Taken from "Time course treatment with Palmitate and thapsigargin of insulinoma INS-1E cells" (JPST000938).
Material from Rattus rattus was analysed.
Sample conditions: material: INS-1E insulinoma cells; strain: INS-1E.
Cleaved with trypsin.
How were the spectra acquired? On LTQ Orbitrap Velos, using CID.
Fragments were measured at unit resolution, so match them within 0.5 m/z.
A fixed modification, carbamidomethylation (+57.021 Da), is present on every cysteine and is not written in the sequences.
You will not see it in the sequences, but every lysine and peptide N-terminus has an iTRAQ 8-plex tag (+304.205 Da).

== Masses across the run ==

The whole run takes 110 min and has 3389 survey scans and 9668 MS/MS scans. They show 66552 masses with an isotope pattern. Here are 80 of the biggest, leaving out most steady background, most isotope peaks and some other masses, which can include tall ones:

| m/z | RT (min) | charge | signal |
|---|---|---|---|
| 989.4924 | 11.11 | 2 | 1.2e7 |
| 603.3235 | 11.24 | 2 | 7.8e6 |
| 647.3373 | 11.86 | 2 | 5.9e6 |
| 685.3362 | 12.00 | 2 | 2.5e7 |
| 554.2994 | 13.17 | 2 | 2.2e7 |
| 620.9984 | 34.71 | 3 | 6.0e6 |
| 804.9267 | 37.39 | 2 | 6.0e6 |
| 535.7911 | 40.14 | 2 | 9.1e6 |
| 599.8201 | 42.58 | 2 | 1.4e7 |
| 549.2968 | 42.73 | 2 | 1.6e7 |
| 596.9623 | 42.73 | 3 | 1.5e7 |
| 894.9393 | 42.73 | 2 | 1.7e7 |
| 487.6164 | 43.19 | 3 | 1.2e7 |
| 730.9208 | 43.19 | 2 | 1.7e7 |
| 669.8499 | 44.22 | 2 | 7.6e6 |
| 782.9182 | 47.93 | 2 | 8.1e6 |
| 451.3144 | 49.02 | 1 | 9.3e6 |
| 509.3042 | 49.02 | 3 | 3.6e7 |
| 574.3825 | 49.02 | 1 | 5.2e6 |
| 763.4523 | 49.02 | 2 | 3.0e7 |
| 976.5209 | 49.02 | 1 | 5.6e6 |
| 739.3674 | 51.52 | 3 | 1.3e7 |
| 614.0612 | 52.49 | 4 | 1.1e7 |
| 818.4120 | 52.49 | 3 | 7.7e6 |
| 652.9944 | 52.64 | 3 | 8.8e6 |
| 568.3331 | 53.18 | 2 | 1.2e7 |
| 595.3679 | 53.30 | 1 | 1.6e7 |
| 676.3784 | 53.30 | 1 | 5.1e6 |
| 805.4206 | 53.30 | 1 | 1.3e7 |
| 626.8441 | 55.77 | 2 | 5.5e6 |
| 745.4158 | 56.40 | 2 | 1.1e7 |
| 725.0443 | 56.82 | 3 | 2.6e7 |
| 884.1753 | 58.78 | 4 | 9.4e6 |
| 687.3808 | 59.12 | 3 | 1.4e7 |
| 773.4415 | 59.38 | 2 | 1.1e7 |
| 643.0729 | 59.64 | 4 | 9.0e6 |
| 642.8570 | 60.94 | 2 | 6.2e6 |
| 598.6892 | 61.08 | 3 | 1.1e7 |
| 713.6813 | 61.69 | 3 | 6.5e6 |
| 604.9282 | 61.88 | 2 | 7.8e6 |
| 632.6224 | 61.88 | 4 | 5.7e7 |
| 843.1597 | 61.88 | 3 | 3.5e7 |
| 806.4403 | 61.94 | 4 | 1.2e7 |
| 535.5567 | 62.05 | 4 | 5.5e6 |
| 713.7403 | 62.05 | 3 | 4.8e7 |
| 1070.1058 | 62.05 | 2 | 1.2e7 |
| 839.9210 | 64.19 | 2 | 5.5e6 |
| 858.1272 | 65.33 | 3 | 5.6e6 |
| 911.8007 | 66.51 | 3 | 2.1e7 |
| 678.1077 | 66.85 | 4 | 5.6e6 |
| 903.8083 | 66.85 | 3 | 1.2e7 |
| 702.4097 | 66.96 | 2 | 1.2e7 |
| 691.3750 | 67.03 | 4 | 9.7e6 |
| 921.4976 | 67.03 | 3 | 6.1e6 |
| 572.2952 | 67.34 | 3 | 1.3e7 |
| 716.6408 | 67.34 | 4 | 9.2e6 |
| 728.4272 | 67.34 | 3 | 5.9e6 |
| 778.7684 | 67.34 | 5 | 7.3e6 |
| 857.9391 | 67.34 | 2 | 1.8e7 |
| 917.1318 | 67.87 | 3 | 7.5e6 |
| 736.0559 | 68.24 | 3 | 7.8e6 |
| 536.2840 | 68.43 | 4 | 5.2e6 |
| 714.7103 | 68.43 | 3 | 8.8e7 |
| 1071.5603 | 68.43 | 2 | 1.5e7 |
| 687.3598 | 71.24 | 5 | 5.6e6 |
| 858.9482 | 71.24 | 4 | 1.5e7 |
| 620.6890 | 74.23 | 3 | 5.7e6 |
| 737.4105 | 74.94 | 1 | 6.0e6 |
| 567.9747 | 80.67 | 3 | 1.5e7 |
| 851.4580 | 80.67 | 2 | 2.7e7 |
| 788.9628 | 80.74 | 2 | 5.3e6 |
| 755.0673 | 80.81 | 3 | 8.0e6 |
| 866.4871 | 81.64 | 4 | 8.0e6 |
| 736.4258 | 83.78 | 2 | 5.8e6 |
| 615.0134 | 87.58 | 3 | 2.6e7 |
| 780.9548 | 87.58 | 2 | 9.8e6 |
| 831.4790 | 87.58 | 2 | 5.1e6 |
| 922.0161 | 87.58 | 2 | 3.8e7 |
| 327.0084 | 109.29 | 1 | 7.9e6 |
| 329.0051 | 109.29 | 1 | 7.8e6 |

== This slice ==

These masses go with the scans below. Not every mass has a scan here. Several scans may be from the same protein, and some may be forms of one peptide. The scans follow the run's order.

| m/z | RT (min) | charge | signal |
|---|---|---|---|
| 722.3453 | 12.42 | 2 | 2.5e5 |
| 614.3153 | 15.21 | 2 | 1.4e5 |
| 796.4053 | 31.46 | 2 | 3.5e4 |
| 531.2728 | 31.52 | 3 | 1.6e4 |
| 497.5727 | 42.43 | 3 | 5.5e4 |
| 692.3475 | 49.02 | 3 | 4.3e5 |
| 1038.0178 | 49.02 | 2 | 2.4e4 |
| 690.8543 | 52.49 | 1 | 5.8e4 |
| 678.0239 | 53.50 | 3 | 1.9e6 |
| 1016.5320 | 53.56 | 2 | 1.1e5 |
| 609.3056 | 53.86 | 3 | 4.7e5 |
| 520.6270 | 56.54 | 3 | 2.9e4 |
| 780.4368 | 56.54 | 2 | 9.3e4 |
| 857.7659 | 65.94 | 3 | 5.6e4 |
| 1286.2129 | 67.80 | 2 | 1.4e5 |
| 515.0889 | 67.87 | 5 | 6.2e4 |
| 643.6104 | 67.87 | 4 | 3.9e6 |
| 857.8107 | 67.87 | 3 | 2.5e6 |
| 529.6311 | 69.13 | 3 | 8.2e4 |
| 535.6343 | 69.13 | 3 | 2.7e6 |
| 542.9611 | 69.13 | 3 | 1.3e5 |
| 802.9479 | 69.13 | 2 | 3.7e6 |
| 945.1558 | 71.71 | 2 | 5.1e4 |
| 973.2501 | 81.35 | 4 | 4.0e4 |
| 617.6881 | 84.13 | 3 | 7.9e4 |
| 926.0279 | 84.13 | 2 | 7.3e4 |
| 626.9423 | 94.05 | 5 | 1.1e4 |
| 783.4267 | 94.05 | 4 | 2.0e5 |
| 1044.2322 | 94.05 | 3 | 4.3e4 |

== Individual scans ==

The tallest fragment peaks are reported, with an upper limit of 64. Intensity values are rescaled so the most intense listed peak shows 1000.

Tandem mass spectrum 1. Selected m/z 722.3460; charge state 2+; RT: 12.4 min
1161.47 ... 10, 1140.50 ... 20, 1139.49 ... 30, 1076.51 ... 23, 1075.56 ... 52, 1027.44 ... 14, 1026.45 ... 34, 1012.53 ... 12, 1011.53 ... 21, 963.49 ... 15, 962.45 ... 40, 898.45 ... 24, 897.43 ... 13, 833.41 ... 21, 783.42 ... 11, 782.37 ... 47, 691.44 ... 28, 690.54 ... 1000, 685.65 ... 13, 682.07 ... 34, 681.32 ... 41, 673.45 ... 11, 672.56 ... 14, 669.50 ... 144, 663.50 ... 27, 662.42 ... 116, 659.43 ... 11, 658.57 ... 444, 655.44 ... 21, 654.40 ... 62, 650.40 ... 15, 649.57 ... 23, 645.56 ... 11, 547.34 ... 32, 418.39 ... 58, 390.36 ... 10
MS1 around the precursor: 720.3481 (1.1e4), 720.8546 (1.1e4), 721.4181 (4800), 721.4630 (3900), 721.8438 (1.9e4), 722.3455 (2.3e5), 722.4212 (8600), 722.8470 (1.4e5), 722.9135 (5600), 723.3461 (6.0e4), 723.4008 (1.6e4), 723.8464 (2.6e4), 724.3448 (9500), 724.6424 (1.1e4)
Identified fragments:
y6	782.37
y8	1026.45
b1	418.39
b2	547.34
b3	662.42
a1	390.36
b3 iso1	663.50
y6 iso1	783.42
y8 iso1	1027.44
Peptide call: IEDM(ox)M(ox)NQAR (confidence 0.90)
From: Huntingtin-interacting protein 1-related protein (Hip1r, Q99PW9, Rattus norvegicus)

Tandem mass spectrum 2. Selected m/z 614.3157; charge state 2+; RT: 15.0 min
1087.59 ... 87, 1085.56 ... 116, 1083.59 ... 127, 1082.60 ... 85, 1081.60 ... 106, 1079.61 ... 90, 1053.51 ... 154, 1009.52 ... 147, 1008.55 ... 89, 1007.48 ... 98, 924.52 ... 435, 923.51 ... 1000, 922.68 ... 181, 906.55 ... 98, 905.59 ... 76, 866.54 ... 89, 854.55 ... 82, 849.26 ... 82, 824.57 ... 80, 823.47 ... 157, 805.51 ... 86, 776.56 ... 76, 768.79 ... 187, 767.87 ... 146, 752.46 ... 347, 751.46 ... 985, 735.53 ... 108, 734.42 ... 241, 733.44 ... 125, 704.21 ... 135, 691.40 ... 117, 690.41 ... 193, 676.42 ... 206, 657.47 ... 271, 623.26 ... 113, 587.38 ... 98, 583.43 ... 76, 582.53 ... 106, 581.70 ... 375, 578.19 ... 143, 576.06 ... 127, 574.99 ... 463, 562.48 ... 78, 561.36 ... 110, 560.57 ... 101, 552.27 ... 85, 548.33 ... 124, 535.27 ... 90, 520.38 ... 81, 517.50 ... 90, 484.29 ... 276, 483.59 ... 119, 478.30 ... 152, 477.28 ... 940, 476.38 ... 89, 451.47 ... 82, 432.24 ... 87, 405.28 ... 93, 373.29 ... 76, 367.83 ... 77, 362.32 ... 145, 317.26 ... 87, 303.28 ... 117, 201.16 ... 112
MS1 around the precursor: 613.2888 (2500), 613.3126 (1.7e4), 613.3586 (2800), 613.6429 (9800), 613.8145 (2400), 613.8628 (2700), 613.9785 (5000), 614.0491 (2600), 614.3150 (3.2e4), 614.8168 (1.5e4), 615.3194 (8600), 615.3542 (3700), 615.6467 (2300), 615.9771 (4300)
Identified fragments:
y3	405.28
y4	552.27
y5	623.26
y6	751.46
y7	866.54
b1	362.32
b2	477.28
b4	676.42
b5	823.47
b7	1053.51
y4-NH3	535.27
y6-H2O	733.44
y6-NH3	734.42
b3-H2O	587.38
b5-H2O	805.51
b6-H2O	906.55
b2 iso1	478.30
y6-NH3 iso1	735.53
y6 iso1	752.46
b5 iso1	824.57
Peptide call: GDQAFTER (confidence 0.99)
From: non-specific serine/threonine protein kinase (Mapkapk2, Q80ZF4, Rattus norvegicus)

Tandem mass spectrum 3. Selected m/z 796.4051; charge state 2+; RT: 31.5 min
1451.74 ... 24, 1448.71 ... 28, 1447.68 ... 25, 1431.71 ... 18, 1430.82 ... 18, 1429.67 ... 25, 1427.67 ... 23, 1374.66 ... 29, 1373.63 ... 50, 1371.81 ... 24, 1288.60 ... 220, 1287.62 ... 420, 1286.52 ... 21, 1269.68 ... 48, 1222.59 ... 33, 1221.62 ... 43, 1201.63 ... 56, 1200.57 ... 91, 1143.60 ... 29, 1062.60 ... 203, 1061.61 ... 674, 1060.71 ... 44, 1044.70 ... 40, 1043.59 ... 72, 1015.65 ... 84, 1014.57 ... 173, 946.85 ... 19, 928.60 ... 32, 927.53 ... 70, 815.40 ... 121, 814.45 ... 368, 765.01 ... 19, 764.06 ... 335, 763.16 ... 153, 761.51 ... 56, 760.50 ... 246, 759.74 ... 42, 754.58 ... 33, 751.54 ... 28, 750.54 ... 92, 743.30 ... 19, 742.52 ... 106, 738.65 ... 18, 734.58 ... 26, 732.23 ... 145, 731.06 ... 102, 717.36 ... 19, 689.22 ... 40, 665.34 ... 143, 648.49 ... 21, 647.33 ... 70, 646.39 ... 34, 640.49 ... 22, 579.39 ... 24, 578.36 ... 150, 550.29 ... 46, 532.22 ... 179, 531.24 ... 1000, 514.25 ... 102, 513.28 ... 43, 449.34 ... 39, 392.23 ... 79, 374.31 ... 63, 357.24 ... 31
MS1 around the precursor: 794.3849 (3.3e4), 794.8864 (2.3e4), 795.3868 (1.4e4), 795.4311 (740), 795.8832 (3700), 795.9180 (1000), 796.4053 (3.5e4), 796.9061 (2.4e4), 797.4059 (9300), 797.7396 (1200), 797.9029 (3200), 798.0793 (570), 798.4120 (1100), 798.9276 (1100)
Identified fragments:
y4	531.24
y5	646.39
y6	717.36
y7	814.45
y8	927.53
y9	1014.57
y10	1143.60
y11	1200.57
b1	392.23
b2	449.34
b3	578.36
b4	665.34
b8	1061.61
b9	1221.62
y4-H2O	513.28
y4-NH3	514.25
b4-H2O	647.33
b5-H2O	760.50
b8-H2O	1043.59
a3	550.29
a5	750.54
y4 iso1	532.22
b3 iso1	579.39
b4-H2O iso1	648.49
b5-H2O iso1	761.51
y7 iso1	815.40
y9 iso1	1015.65
b8-H2O iso1	1044.70
b8 iso1	1062.60
y11 iso1	1201.63
b9 iso1	1222.59
Peptide call: SGESLPADCPVR (confidence 0.99)
From: Ring finger protein 213 (Rnf213, A0A8I6AKP6, Rattus norvegicus)

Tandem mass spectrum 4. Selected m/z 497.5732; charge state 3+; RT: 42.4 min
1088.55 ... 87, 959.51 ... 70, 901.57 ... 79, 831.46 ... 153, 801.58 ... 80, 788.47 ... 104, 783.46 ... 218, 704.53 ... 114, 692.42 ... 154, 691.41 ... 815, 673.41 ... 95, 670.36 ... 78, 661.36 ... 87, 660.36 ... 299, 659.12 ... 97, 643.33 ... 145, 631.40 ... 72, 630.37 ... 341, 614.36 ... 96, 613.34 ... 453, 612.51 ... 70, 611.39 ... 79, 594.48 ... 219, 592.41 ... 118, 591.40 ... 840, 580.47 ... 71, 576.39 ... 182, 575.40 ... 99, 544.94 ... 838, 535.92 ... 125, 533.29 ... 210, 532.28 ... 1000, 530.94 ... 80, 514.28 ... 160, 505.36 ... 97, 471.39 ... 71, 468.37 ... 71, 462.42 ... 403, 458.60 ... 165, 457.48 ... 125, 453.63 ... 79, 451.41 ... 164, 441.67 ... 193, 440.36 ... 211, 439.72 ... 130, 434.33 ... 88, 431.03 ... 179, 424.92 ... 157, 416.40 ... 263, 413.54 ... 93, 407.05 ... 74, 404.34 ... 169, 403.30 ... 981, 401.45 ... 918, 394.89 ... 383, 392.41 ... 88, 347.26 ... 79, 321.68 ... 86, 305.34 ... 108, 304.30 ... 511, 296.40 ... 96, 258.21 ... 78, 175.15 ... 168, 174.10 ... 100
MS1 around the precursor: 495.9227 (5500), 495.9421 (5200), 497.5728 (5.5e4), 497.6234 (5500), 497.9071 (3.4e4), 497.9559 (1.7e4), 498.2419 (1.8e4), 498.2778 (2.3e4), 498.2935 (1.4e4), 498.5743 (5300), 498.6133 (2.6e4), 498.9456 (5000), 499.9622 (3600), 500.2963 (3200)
Identified fragments: none made
Peptide call: none found

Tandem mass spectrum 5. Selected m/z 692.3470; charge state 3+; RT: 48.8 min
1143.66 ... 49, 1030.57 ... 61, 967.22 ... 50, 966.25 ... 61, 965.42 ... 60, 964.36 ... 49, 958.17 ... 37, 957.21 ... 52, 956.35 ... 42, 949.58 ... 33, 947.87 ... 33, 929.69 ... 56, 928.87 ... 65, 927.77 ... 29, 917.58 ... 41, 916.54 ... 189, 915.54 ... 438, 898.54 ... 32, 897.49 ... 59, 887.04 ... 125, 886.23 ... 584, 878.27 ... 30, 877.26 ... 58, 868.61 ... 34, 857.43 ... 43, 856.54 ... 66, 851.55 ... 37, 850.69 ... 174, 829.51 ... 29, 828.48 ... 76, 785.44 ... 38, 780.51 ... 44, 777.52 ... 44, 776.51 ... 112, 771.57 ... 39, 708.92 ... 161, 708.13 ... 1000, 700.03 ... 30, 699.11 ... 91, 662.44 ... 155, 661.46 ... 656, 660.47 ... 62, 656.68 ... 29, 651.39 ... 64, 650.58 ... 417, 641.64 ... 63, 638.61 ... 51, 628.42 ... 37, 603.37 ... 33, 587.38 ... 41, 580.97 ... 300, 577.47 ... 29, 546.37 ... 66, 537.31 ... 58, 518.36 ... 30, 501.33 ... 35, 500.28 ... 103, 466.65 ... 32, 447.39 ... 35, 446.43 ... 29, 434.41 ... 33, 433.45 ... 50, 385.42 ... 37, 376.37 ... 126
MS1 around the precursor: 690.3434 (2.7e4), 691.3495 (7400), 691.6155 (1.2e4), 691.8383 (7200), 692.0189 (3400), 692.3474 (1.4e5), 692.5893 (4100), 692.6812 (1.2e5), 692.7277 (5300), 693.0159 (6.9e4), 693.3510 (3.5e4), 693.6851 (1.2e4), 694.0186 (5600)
Identified fragments:
y5	537.31
y7	771.57
y8	828.48
y9	915.54
y10	1030.57
y11	1143.66
y12(2+)	650.58
y13(2+)	708.13
y16(2+)	850.69
b1	376.37
b2	433.45
b3	546.37
b4	661.46
b5	776.51
b8(2+)	580.97
y13-H2O(2+)	699.11
b4 iso1	662.44
b5 iso1	777.52
y8 iso1	829.51
y9 iso1	916.54
Peptide call: AGLDDRLDSGSFSSTSR (confidence 0.99)
From: Protein transport protein sec16 (Sec16a, A0A8I5ZTA3, Rattus norvegicus)

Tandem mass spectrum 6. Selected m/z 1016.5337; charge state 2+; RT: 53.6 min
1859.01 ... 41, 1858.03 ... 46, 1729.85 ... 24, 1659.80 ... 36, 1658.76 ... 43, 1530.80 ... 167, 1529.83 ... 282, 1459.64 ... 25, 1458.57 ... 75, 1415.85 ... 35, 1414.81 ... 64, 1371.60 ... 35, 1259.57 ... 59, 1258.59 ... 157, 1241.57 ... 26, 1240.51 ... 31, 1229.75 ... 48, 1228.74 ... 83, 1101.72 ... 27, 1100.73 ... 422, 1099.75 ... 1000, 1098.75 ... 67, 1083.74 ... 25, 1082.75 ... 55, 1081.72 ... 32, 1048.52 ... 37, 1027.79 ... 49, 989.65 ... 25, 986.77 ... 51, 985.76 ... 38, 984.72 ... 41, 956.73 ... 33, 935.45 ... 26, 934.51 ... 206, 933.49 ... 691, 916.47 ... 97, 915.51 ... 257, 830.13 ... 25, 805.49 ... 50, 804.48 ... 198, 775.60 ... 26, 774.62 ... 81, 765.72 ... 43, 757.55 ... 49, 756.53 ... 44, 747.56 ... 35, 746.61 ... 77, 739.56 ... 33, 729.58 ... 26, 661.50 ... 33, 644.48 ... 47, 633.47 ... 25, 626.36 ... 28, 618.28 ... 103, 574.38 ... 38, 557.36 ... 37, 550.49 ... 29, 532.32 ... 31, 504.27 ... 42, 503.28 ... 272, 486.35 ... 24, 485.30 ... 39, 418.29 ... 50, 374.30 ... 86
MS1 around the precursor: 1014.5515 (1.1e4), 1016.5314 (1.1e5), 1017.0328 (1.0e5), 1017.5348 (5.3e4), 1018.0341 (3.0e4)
Identified fragments:
y3	374.30
y4	503.28
y5	618.28
y7	804.48
y8	933.49
y9	1048.52
y11	1258.59
y12	1371.60
y13	1458.57
b1	418.29
b2	574.38
b3	661.50
b4	774.62
b6	984.72
b7	1099.75
b8	1228.74
b10	1414.81
b11	1529.83
b12	1658.76
b13	1729.85
b14	1858.03
y4-H2O	485.30
y8-H2O	915.51
y11-H2O	1240.51
b2-NH3	557.36
b3-NH3	644.48
b4-H2O	756.53
b4-NH3	757.55
b7-H2O	1081.72
b7-NH3	1082.75
a3	633.47
a4	746.61
a6	956.73
y4 iso1	504.27
b4 iso1	775.60
y7 iso1	805.49
y8-H2O iso1	916.47
y8 iso1	934.51
b7-NH3 iso1	1083.74
b7 iso1	1100.73
b8 iso1	1229.75
y11 iso1	1259.57
b10 iso1	1415.85
y13 iso1	1459.64
b11 iso1	1530.80
b12 iso1	1659.80
b14 iso1	1859.01
Peptide call: LRSIPLDEGEDEAQR (confidence 0.99)
From: a variant or close relative of Cytoplasmic dynein 1 heavy chain 1 (Dync1h1, P38650, Rattus norvegicus)

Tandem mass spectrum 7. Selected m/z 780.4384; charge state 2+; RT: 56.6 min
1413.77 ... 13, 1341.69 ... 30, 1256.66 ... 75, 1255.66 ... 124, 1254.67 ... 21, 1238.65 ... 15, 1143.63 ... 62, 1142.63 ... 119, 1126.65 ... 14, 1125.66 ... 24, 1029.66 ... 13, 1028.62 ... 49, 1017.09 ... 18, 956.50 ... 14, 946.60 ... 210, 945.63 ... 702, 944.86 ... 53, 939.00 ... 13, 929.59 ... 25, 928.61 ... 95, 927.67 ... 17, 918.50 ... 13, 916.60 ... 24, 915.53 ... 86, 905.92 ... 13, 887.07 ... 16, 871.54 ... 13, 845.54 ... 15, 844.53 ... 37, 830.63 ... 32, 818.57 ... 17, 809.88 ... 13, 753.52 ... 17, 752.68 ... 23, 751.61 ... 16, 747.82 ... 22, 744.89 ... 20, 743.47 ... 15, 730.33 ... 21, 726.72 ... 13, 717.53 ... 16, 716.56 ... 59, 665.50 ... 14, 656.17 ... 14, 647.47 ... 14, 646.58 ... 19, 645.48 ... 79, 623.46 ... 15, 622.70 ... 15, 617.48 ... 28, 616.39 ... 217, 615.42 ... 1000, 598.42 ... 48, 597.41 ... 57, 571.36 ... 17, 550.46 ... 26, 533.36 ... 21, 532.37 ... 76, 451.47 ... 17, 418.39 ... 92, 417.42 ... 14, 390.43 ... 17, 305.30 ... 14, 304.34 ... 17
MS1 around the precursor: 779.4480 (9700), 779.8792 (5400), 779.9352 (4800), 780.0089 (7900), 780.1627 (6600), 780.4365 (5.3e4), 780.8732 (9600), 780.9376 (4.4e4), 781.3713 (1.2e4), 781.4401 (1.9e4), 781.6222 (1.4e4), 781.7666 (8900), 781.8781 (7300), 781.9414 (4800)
Identified fragments:
y5	615.42
y6	730.33
y7	844.53
y8	915.53
y9	1028.62
y10	1142.63
b1	418.39
b2	532.37
b3	645.48
b4	716.56
b5	830.63
b6	945.63
y5-H2O	597.41
b6-NH3	928.61
b2 iso1	533.36
y5 iso1	616.39
b3 iso1	646.58
b4 iso1	717.53
y7 iso1	845.54
y8 iso1	916.60
b6-NH3 iso1	929.59
b6 iso1	946.60
y9 iso1	1029.66
Peptide call: LNLANDPTIER (confidence 0.99)
From: V-type proton ATPase subunit B, brain isoform (Atp6v1b2, P62815, Rattus norvegicus)

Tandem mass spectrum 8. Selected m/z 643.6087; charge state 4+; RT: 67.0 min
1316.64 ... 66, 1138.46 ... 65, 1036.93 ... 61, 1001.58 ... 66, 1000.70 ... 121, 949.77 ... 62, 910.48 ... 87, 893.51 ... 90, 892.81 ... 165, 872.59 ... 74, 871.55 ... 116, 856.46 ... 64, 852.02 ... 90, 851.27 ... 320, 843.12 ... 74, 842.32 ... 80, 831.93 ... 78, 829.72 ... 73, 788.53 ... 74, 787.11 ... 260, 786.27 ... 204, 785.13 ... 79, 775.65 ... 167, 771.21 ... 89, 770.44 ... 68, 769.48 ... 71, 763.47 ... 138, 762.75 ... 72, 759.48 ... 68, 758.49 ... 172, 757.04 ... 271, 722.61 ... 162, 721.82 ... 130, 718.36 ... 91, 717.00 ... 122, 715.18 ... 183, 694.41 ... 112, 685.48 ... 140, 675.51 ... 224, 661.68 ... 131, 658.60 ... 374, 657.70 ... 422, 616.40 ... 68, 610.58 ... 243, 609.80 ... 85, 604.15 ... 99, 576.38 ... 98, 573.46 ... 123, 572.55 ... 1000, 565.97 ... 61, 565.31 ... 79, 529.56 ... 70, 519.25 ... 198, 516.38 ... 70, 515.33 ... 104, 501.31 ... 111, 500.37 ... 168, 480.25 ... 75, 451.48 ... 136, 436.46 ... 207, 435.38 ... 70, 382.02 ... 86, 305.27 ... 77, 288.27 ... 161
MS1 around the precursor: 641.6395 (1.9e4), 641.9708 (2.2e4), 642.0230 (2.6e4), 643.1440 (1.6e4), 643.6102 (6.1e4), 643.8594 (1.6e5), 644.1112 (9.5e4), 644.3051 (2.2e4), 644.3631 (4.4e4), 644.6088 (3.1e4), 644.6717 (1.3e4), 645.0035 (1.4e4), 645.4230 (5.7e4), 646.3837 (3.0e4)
Identified fragments:
y2	288.27
y4	500.37
y7(2+)	572.55
y9(2+)	657.70
y10(2+)	721.82
y12(2+)	851.27
b2	515.33
b4	758.49
b5	871.55
b5(2+)	436.46
b6	1000.70
b10(2+)	715.18
b11(2+)	763.47
b13(2+)	1036.93
a3	616.40
b4 iso1	759.48
b5 iso1	872.59
b6 iso1	1001.58
Peptide call: PLENLEEEGLPKNPDLR (confidence 0.99)
From: 26S proteasome non-ATPase regulatory subunit 6 (Psmd6, Q6PCT9, Rattus norvegicus)

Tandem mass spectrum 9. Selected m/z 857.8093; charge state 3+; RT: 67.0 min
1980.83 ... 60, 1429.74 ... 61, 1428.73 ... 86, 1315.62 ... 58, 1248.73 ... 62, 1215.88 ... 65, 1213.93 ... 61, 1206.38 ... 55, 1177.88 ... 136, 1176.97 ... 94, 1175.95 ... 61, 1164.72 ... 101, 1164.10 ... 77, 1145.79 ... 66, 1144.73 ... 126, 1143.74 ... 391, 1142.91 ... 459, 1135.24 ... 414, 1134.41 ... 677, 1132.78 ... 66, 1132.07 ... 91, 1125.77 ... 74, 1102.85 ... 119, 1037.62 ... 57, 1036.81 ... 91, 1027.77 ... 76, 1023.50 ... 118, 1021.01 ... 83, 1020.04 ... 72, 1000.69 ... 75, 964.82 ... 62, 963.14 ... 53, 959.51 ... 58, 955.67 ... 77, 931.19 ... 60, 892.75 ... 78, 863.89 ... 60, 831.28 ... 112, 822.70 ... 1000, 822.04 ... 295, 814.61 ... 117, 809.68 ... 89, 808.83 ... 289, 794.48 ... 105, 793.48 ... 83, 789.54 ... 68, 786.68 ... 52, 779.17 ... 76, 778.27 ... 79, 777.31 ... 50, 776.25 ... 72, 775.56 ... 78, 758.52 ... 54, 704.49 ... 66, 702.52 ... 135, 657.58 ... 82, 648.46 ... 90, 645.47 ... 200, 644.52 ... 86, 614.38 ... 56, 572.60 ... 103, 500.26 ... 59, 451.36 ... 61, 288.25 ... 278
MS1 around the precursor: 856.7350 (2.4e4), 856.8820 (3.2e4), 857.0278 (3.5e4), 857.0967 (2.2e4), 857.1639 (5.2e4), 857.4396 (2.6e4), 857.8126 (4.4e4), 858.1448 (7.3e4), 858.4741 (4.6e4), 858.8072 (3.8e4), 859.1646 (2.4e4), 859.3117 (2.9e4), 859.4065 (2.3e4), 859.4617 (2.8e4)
The same neutral mass as scan 8, in a different charge state and at about the same time. The peaks in common include that scan's b4, b6, b13(2+), y2, y4, y7(2+) and y9(2+).
Identified fragments:
y2	288.25
y4	500.26
y5	614.38
y7(2+)	572.60
y9(2+)	657.58
y11(2+)	786.68
y14(2+)	964.82
b3	644.52
b4	758.52
b6	1000.69
b9	1315.62
b10	1428.73
b13(2+)	1036.81
b15(2+)	1142.91
y7-H2O	1125.77
y9-H2O(2+)	648.46
y14-H2O(2+)	955.67
y15-H2O(2+)	1020.04
b13-H2O(2+)	1027.77
b10 iso1	1429.74
Peptide call: PLENLEEEGLPKNPDLR (confidence 0.99)
From: 26S proteasome non-ATPase regulatory subunit 6 (Psmd6, Q6PCT9, Rattus norvegicus)

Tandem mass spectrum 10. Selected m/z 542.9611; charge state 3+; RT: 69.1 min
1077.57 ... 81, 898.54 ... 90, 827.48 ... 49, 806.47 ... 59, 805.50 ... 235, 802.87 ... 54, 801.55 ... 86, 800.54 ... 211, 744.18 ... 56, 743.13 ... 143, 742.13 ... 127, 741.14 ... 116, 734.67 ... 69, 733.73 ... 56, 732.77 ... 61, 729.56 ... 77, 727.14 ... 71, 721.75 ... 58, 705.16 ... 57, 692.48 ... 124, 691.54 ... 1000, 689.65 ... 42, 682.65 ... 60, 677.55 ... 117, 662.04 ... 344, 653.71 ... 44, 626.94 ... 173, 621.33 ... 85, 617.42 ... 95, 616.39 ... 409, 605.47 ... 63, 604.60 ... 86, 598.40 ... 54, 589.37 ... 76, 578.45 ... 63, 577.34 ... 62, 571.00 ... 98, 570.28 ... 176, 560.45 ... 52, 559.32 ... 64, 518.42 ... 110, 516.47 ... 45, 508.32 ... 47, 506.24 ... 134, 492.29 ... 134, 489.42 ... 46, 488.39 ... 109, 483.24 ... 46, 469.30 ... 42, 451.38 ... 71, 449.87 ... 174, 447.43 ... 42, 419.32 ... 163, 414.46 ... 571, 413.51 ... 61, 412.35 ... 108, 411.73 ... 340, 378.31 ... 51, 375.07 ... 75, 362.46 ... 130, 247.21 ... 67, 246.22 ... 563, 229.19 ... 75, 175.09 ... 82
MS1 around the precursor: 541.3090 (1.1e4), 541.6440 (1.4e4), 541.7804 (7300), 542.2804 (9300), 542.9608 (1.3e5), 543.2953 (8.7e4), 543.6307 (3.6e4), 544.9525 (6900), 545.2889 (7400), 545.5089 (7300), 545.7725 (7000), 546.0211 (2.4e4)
Identified fragments:
y1	175.09
y2	246.22
y4	488.39
y5	559.32
y6	616.39
y7	729.56
y8	800.54
y9(2+)	469.30
b1	419.32
b2	518.42
b3	589.37
b5	827.48
b5(2+)	414.46
b6	898.54
b6(2+)	449.87
b7(2+)	506.24
b9(2+)	570.28
b10(2+)	626.94
b11(2+)	691.54
b12(2+)	727.14
y2-NH3	229.19
y6-H2O	598.40
y4 iso1	489.42
y6 iso1	617.42
y8 iso1	801.55
Peptide call: NVATDALGALEAR with a sodium ion in place of a proton (+21.982 Da) (unlocalised) (confidence 0.90)
From: Receptor expression-enhancing protein 6 (Reep6, Q5XI60, Rattus norvegicus)

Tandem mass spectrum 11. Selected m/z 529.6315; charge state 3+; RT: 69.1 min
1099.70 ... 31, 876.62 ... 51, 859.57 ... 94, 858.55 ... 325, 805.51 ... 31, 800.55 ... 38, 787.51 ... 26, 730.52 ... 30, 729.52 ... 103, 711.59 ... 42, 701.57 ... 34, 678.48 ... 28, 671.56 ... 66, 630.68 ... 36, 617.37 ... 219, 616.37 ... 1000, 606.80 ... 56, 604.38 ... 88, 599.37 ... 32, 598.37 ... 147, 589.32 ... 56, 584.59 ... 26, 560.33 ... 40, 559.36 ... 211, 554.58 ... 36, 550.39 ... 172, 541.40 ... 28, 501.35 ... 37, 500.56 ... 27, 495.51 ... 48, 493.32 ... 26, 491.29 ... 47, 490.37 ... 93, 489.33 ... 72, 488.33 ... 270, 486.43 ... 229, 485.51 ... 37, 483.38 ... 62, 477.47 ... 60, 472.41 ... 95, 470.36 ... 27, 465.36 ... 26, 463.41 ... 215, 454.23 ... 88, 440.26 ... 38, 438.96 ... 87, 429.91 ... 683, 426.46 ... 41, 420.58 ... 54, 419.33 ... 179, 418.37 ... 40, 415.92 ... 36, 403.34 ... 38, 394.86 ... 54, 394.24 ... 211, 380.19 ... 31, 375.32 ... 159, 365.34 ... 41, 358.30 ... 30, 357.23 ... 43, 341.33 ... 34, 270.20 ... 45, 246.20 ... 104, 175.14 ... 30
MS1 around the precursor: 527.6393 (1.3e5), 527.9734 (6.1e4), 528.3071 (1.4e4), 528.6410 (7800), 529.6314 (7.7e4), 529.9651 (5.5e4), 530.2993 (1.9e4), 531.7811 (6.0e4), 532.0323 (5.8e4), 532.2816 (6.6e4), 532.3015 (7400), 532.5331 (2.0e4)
Identified fragments:
y1	175.14
y2	246.20
y3	375.32
y4	488.33
y5	559.36
y6	616.37
y7	729.52
y7(2+)	365.34
y8	800.55
b1	419.33
b3	589.32
b5	787.51
b5(2+)	394.24
b6	858.55
b6(2+)	429.91
b7(2+)	486.43
b9	1099.70
b9(2+)	550.39
b11(2+)	671.56
y3-H2O	357.23
y4-H2O	470.36
b2-NH3	501.35
a2	490.37
y4 iso1	489.33
y5 iso1	560.33
y6 iso1	617.37
y7 iso1	730.52
b6 iso1	859.57
Peptide call: NVAT(-h2o)DALGALEAR (confidence 0.45) / NVATD(-h2o)ALGALEAR (confidence 0.40)
The doubt is over which residue is modified.
From: Receptor expression-enhancing protein 6 (Reep6, Q5XI60, Rattus norvegicus)

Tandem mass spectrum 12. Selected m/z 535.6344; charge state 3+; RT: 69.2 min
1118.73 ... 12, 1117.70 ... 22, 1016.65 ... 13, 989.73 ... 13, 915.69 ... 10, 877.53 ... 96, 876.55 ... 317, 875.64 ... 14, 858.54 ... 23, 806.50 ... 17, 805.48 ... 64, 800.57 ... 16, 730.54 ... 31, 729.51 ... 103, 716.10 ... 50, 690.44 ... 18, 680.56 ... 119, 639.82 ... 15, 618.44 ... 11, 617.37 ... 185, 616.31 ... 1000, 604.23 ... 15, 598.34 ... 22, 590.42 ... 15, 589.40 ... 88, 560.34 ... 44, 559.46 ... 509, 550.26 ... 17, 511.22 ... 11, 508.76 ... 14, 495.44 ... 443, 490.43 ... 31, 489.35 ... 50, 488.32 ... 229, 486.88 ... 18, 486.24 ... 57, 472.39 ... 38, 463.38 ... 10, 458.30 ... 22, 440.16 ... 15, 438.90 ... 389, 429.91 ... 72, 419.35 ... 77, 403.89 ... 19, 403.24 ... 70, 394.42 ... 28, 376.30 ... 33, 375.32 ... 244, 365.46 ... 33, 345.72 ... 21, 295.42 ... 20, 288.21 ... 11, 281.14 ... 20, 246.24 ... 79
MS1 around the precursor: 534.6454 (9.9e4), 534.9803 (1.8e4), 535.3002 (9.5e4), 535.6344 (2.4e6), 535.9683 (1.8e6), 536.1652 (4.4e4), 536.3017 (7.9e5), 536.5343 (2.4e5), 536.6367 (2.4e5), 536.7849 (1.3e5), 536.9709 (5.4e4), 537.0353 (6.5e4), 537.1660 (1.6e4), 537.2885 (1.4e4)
Relative to scan 10, the neutral mass is about 21.98 Da lighter. Recurring here: that scan's b1, b3, y2, y4, y7 and y8. Moved by the same mass, divided by the ion's charge: scan 10's b5 to 805.48, b6 to 876.55, b6(2+) to 438.90, b7(2+) to 495.44, b11(2+) to 680.56.
Identified fragments:
y2	246.24
y3	375.32
y4	488.32
y7	729.51
y7(2+)	365.46
y8	800.57
y9(2+)	458.30
y10	1016.65
b1	419.35
b3	589.40
b5	805.48
b6	876.55
b6(2+)	438.90
b7(2+)	495.44
b9	1117.70
b11(2+)	680.56
b12(2+)	716.10
b6-H2O	858.54
b6-H2O(2+)	429.91
y5 or b9(2+)	559.46
y6 or b10(2+)	616.31
y3 iso1	376.30
y4 iso1	489.35
b3 iso1	590.42
y7 iso1	730.54
b5 iso1	806.50
b6 iso1	877.53
b9 iso1	1118.73
Peptide call: NVATDALGALEAR (confidence 0.99)
From: Receptor expression-enhancing protein 6 (Reep6, Q5XI60, Rattus norvegicus)

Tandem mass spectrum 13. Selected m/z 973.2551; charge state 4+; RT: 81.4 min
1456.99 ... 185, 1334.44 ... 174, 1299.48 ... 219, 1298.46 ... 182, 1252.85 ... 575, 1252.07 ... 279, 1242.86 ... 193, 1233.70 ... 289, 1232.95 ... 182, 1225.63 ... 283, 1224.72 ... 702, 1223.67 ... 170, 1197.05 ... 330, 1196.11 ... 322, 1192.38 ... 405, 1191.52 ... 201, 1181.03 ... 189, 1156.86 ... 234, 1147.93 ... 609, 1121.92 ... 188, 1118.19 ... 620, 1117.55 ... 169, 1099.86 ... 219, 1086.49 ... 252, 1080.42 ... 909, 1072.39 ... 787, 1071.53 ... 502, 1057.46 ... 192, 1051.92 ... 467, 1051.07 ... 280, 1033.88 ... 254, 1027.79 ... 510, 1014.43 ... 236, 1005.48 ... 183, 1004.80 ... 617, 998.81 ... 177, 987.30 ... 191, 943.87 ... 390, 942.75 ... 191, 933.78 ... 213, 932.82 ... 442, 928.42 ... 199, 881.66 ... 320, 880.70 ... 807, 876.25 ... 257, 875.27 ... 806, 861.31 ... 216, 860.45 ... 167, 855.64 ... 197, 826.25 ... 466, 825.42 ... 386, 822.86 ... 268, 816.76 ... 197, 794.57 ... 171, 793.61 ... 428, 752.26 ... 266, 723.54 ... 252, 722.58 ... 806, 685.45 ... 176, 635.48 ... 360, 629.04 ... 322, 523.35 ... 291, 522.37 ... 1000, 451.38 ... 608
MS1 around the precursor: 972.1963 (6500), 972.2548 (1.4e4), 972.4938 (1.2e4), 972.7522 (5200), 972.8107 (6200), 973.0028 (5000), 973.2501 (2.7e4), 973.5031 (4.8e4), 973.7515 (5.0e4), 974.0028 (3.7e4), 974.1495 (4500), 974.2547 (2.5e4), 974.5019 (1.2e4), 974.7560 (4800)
Identified fragments:
y1	451.38
y2	522.37
y3	635.48
y4	722.58
y5	793.61
y6	880.70
y9	1223.67
y18(2+)	1071.53
y21(2+)	1252.07
b5	855.64
b6	942.75
b12(2+)	752.26
b13(2+)	825.42
b14(2+)	875.27
b16(2+)	987.30
b18(2+)	1099.86
b20(2+)	1191.52
b23(2+)	1334.44
y2 iso1	523.35
y4 iso1	723.54
y5 iso1	794.57
y6 iso1	881.66
Peptide call: HLSNVSSTGSIDM(ox)VDSPQLATLADEVSASLAK and a sodium ion in place of a proton (+21.982 Da), position not fixed by the fragments (confidence 0.80) / H(ox)LSNVSSTGSIDMVDSPQLATLADEVSASLAK + a sodium ion in place of a proton (+21.982 Da) (site open) (confidence 0.05)
The doubt is over which residue is modified.
From: Microtubule-associated protein tau (Mapt, P19332, Rattus norvegicus)

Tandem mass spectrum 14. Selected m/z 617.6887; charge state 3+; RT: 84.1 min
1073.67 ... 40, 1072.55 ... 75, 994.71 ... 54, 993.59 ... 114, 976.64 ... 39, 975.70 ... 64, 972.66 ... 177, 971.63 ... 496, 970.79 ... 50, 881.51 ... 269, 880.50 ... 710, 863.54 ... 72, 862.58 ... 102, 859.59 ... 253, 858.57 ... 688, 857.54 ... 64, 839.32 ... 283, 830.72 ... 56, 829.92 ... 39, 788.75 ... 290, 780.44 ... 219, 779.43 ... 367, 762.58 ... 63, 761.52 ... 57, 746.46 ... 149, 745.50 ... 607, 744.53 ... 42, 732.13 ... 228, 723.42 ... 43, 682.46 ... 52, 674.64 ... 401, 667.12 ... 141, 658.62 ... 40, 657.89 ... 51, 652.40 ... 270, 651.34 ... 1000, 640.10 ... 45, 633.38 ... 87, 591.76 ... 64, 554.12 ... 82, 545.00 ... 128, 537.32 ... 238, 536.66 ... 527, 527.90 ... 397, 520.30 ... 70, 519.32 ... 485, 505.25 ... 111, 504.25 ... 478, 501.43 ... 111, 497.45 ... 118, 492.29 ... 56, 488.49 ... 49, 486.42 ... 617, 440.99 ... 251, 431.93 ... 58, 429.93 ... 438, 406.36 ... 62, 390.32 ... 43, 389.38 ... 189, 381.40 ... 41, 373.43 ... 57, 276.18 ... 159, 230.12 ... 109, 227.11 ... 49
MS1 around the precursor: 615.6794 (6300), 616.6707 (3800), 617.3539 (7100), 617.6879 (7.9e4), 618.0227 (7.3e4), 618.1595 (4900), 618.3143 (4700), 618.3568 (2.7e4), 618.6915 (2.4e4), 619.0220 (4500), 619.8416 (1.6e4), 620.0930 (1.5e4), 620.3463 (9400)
Identified fragments:
y2	276.18
y3	389.38
y4	504.25
y5	651.34
y6	779.43
y7	880.50
y7(2+)	440.99
y8	993.59
y8(2+)	497.45
y9(2+)	554.12
y11(2+)	667.12
b1	406.36
b2	519.32
b4	745.50
b5	858.57
b5(2+)	429.93
b6	971.63
b6(2+)	486.42
b7	1072.55
b7(2+)	536.66
b9(2+)	674.64
b10(2+)	732.13
b11(2+)	788.75
b12(2+)	839.32
y5-H2O	633.38
y9-H2O(2+)	545.00
y11-H2O(2+)	657.89
b2-H2O	501.43
b7-H2O(2+)	527.90
y4 iso1	505.25
b2 iso1	520.30
y5 iso1	652.40
b4 iso1	746.46
y6 iso1	780.44
b5 iso1	859.59
y7 iso1	881.51
b6 iso1	972.66
y8 iso1	994.71
b7 iso1	1073.67
Peptide call: TLPELITQFDLTR (confidence 0.99)
From: Nondiscriminating glutamyl-tRNA synthetase EARS2, mitochondrial (Ears2, M0RAI4, Rattus norvegicus)

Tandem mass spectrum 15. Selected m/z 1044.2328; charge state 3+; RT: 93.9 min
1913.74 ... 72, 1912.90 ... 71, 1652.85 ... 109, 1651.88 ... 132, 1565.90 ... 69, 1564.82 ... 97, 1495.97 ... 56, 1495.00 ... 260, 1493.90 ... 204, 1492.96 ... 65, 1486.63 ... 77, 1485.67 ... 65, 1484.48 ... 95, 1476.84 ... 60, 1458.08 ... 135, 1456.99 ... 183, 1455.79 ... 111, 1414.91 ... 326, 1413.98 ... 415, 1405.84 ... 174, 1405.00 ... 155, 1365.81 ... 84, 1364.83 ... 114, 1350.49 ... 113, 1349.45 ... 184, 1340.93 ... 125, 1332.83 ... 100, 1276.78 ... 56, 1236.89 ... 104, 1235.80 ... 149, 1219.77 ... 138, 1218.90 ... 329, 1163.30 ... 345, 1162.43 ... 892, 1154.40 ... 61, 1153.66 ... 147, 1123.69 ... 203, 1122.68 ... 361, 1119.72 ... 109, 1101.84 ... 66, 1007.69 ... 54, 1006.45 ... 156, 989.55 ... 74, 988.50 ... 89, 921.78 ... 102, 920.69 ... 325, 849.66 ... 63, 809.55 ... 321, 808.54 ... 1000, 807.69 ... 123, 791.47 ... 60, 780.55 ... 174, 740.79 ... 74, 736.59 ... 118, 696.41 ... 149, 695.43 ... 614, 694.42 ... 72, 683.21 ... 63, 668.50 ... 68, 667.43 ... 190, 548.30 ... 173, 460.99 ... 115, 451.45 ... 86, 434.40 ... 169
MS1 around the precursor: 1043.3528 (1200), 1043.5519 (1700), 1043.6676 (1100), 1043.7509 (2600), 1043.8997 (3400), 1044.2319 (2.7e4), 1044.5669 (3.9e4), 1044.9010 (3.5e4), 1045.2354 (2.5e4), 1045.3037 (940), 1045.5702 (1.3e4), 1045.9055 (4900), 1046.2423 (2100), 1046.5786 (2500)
Identified fragments:
y1	451.45
y3	736.59
y4	849.66
y5	920.69
y5(2+)	460.99
y7	1122.68
y8	1235.80
y9	1364.83
y9(2+)	683.21
y10	1493.90
y11	1564.82
y12	1651.88
y18(2+)	1162.43
y19(2+)	1218.90
y21(2+)	1349.45
b2	548.30
b3	695.43
b4	808.54
b7	1119.72
b9	1332.83
b21(2+)	1340.93
y10-NH3	1476.84
b4-NH3	791.47
b7-H2O	1101.84
a3	667.43
a4	780.55
b1 or y1-NH3	434.40
y15(2+) or b6	1006.45
b3 iso1	696.41
b4 iso1	809.55
y5 iso1	921.78
y7 iso1	1123.69
y8 iso1	1236.89
y9 iso1	1365.81
y11 iso1	1565.90
y12 iso1	1652.85
Peptide call: ENFIPTIVNFSAEEISDAIREK (confidence 0.99)
From: Cytoplasmic dynein 1 heavy chain 1 (Dync1h1, P38650, Rattus norvegicus)

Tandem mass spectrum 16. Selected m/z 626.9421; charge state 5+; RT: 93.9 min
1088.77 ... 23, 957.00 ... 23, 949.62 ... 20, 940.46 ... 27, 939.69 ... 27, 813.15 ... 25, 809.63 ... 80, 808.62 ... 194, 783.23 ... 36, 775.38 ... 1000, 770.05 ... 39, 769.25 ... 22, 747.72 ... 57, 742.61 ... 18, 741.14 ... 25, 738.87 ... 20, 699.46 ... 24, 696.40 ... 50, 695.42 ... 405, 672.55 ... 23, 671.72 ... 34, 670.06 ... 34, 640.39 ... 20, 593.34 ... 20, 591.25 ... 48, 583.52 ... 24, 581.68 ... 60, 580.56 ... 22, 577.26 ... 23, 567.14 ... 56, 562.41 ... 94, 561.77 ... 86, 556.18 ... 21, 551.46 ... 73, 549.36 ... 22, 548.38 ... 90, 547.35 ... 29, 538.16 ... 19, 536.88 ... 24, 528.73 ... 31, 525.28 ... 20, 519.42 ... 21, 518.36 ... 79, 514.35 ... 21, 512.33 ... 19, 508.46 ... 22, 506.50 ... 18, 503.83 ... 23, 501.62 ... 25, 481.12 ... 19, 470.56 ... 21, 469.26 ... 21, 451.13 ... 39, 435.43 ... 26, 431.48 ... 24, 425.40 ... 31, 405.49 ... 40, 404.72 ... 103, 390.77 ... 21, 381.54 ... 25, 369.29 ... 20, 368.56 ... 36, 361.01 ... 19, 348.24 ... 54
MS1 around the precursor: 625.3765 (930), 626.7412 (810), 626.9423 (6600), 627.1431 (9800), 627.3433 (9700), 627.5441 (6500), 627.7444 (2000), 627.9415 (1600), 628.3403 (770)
Same neutral mass as scan 15, at another charge and at about the same time. Shared peaks include that scan's b2, b3 and b4.
Identified fragments:
y2	580.56
y7(2+)	561.77
y18(3+)	775.38
b2	548.38
b3	695.42
b4	808.62
b4(2+)	404.72
b2 iso1	549.36
b3 iso1	696.40
b4 iso1	809.63
Peptide call: ENFIPTIVNFSAEEISDAIREK (confidence 0.99)
From: Cytoplasmic dynein 1 heavy chain 1 (Dync1h1, P38650, Rattus norvegicus)

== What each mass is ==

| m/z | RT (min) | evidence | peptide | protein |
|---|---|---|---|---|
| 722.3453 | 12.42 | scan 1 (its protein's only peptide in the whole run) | IEDM(ox)M(ox)NQAR | Hip1r (rests on one peptide) |
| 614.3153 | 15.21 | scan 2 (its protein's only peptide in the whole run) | GDQAFTER | Mapkapk2 (rests on one peptide) |
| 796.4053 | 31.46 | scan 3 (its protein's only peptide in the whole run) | SGESLPADCPVR | Rnf213 (rests on one peptide) |
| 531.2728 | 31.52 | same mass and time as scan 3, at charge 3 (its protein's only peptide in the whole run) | SGESLPADCPVR | Rnf213 (rests on one peptide) |
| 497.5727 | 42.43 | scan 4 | unlabelled | - |
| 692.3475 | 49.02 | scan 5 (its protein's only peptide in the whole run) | AGLDDRLDSGSFSSTSR | Sec16a (rests on one peptide) |
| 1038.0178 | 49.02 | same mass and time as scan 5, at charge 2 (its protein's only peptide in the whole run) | AGLDDRLDSGSFSSTSR | Sec16a (rests on one peptide) |
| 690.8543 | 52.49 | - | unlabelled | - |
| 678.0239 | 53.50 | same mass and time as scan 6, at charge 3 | LRSIPLDEGEDEAQR | a variant or close relative of Dync1h1 |
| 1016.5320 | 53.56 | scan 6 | LRSIPLDEGEDEAQR | a variant or close relative of Dync1h1 |
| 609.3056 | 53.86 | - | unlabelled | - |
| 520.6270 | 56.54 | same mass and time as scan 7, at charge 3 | LNLANDPTIER | Atp6v1b2 |
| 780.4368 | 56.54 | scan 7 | LNLANDPTIER | Atp6v1b2 |
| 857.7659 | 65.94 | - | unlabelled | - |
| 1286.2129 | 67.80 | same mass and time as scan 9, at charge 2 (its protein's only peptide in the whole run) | PLENLEEEGLPKNPDLR | Psmd6 (rests on one peptide) |
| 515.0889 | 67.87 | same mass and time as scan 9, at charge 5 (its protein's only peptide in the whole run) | PLENLEEEGLPKNPDLR | Psmd6 (rests on one peptide) |
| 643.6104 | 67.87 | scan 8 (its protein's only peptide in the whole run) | PLENLEEEGLPKNPDLR | Psmd6 (rests on one peptide) |
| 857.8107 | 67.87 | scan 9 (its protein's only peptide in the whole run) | PLENLEEEGLPKNPDLR | Psmd6 (rests on one peptide) |
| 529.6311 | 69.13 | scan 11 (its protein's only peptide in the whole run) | NVAT(-h2o)DALGALEAR (site uncertain) | Reep6 (rests on one peptide) |
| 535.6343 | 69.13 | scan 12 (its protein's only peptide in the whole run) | NVATDALGALEAR | Reep6 (rests on one peptide) |
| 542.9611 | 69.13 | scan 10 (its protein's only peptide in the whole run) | NVATDALGALEAR and a sodium ion in place of a proton (+21.982 Da), position not fixed by the fragments | Reep6 (rests on one peptide) |
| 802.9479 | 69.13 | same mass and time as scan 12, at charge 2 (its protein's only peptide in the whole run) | NVATDALGALEAR | Reep6 (rests on one peptide) |
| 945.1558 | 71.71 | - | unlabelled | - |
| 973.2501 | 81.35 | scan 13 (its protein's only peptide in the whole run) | HLSNVSSTGSIDM(ox)VDSPQLATLADEVSASLAK plus a sodium ion in place of a proton (+21.982 Da), site not determined (site uncertain) | Mapt (rests on one peptide) |
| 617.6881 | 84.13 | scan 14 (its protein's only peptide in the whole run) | TLPELITQFDLTR | Ears2 (rests on one peptide) |
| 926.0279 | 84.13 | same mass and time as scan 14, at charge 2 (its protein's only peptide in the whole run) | TLPELITQFDLTR | Ears2 (rests on one peptide) |
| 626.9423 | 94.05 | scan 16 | ENFIPTIVNFSAEEISDAIREK | Dync1h1 |
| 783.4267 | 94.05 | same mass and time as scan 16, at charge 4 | ENFIPTIVNFSAEEISDAIREK | Dync1h1 |
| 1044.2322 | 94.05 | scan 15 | ENFIPTIVNFSAEEISDAIREK | Dync1h1 |

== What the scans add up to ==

- Scans 6, 15 and 16: 2 peptides of Cytoplasmic dynein 1 heavy chain 1 (Dync1h1, P38650, Rattus norvegicus) or of its close relatives.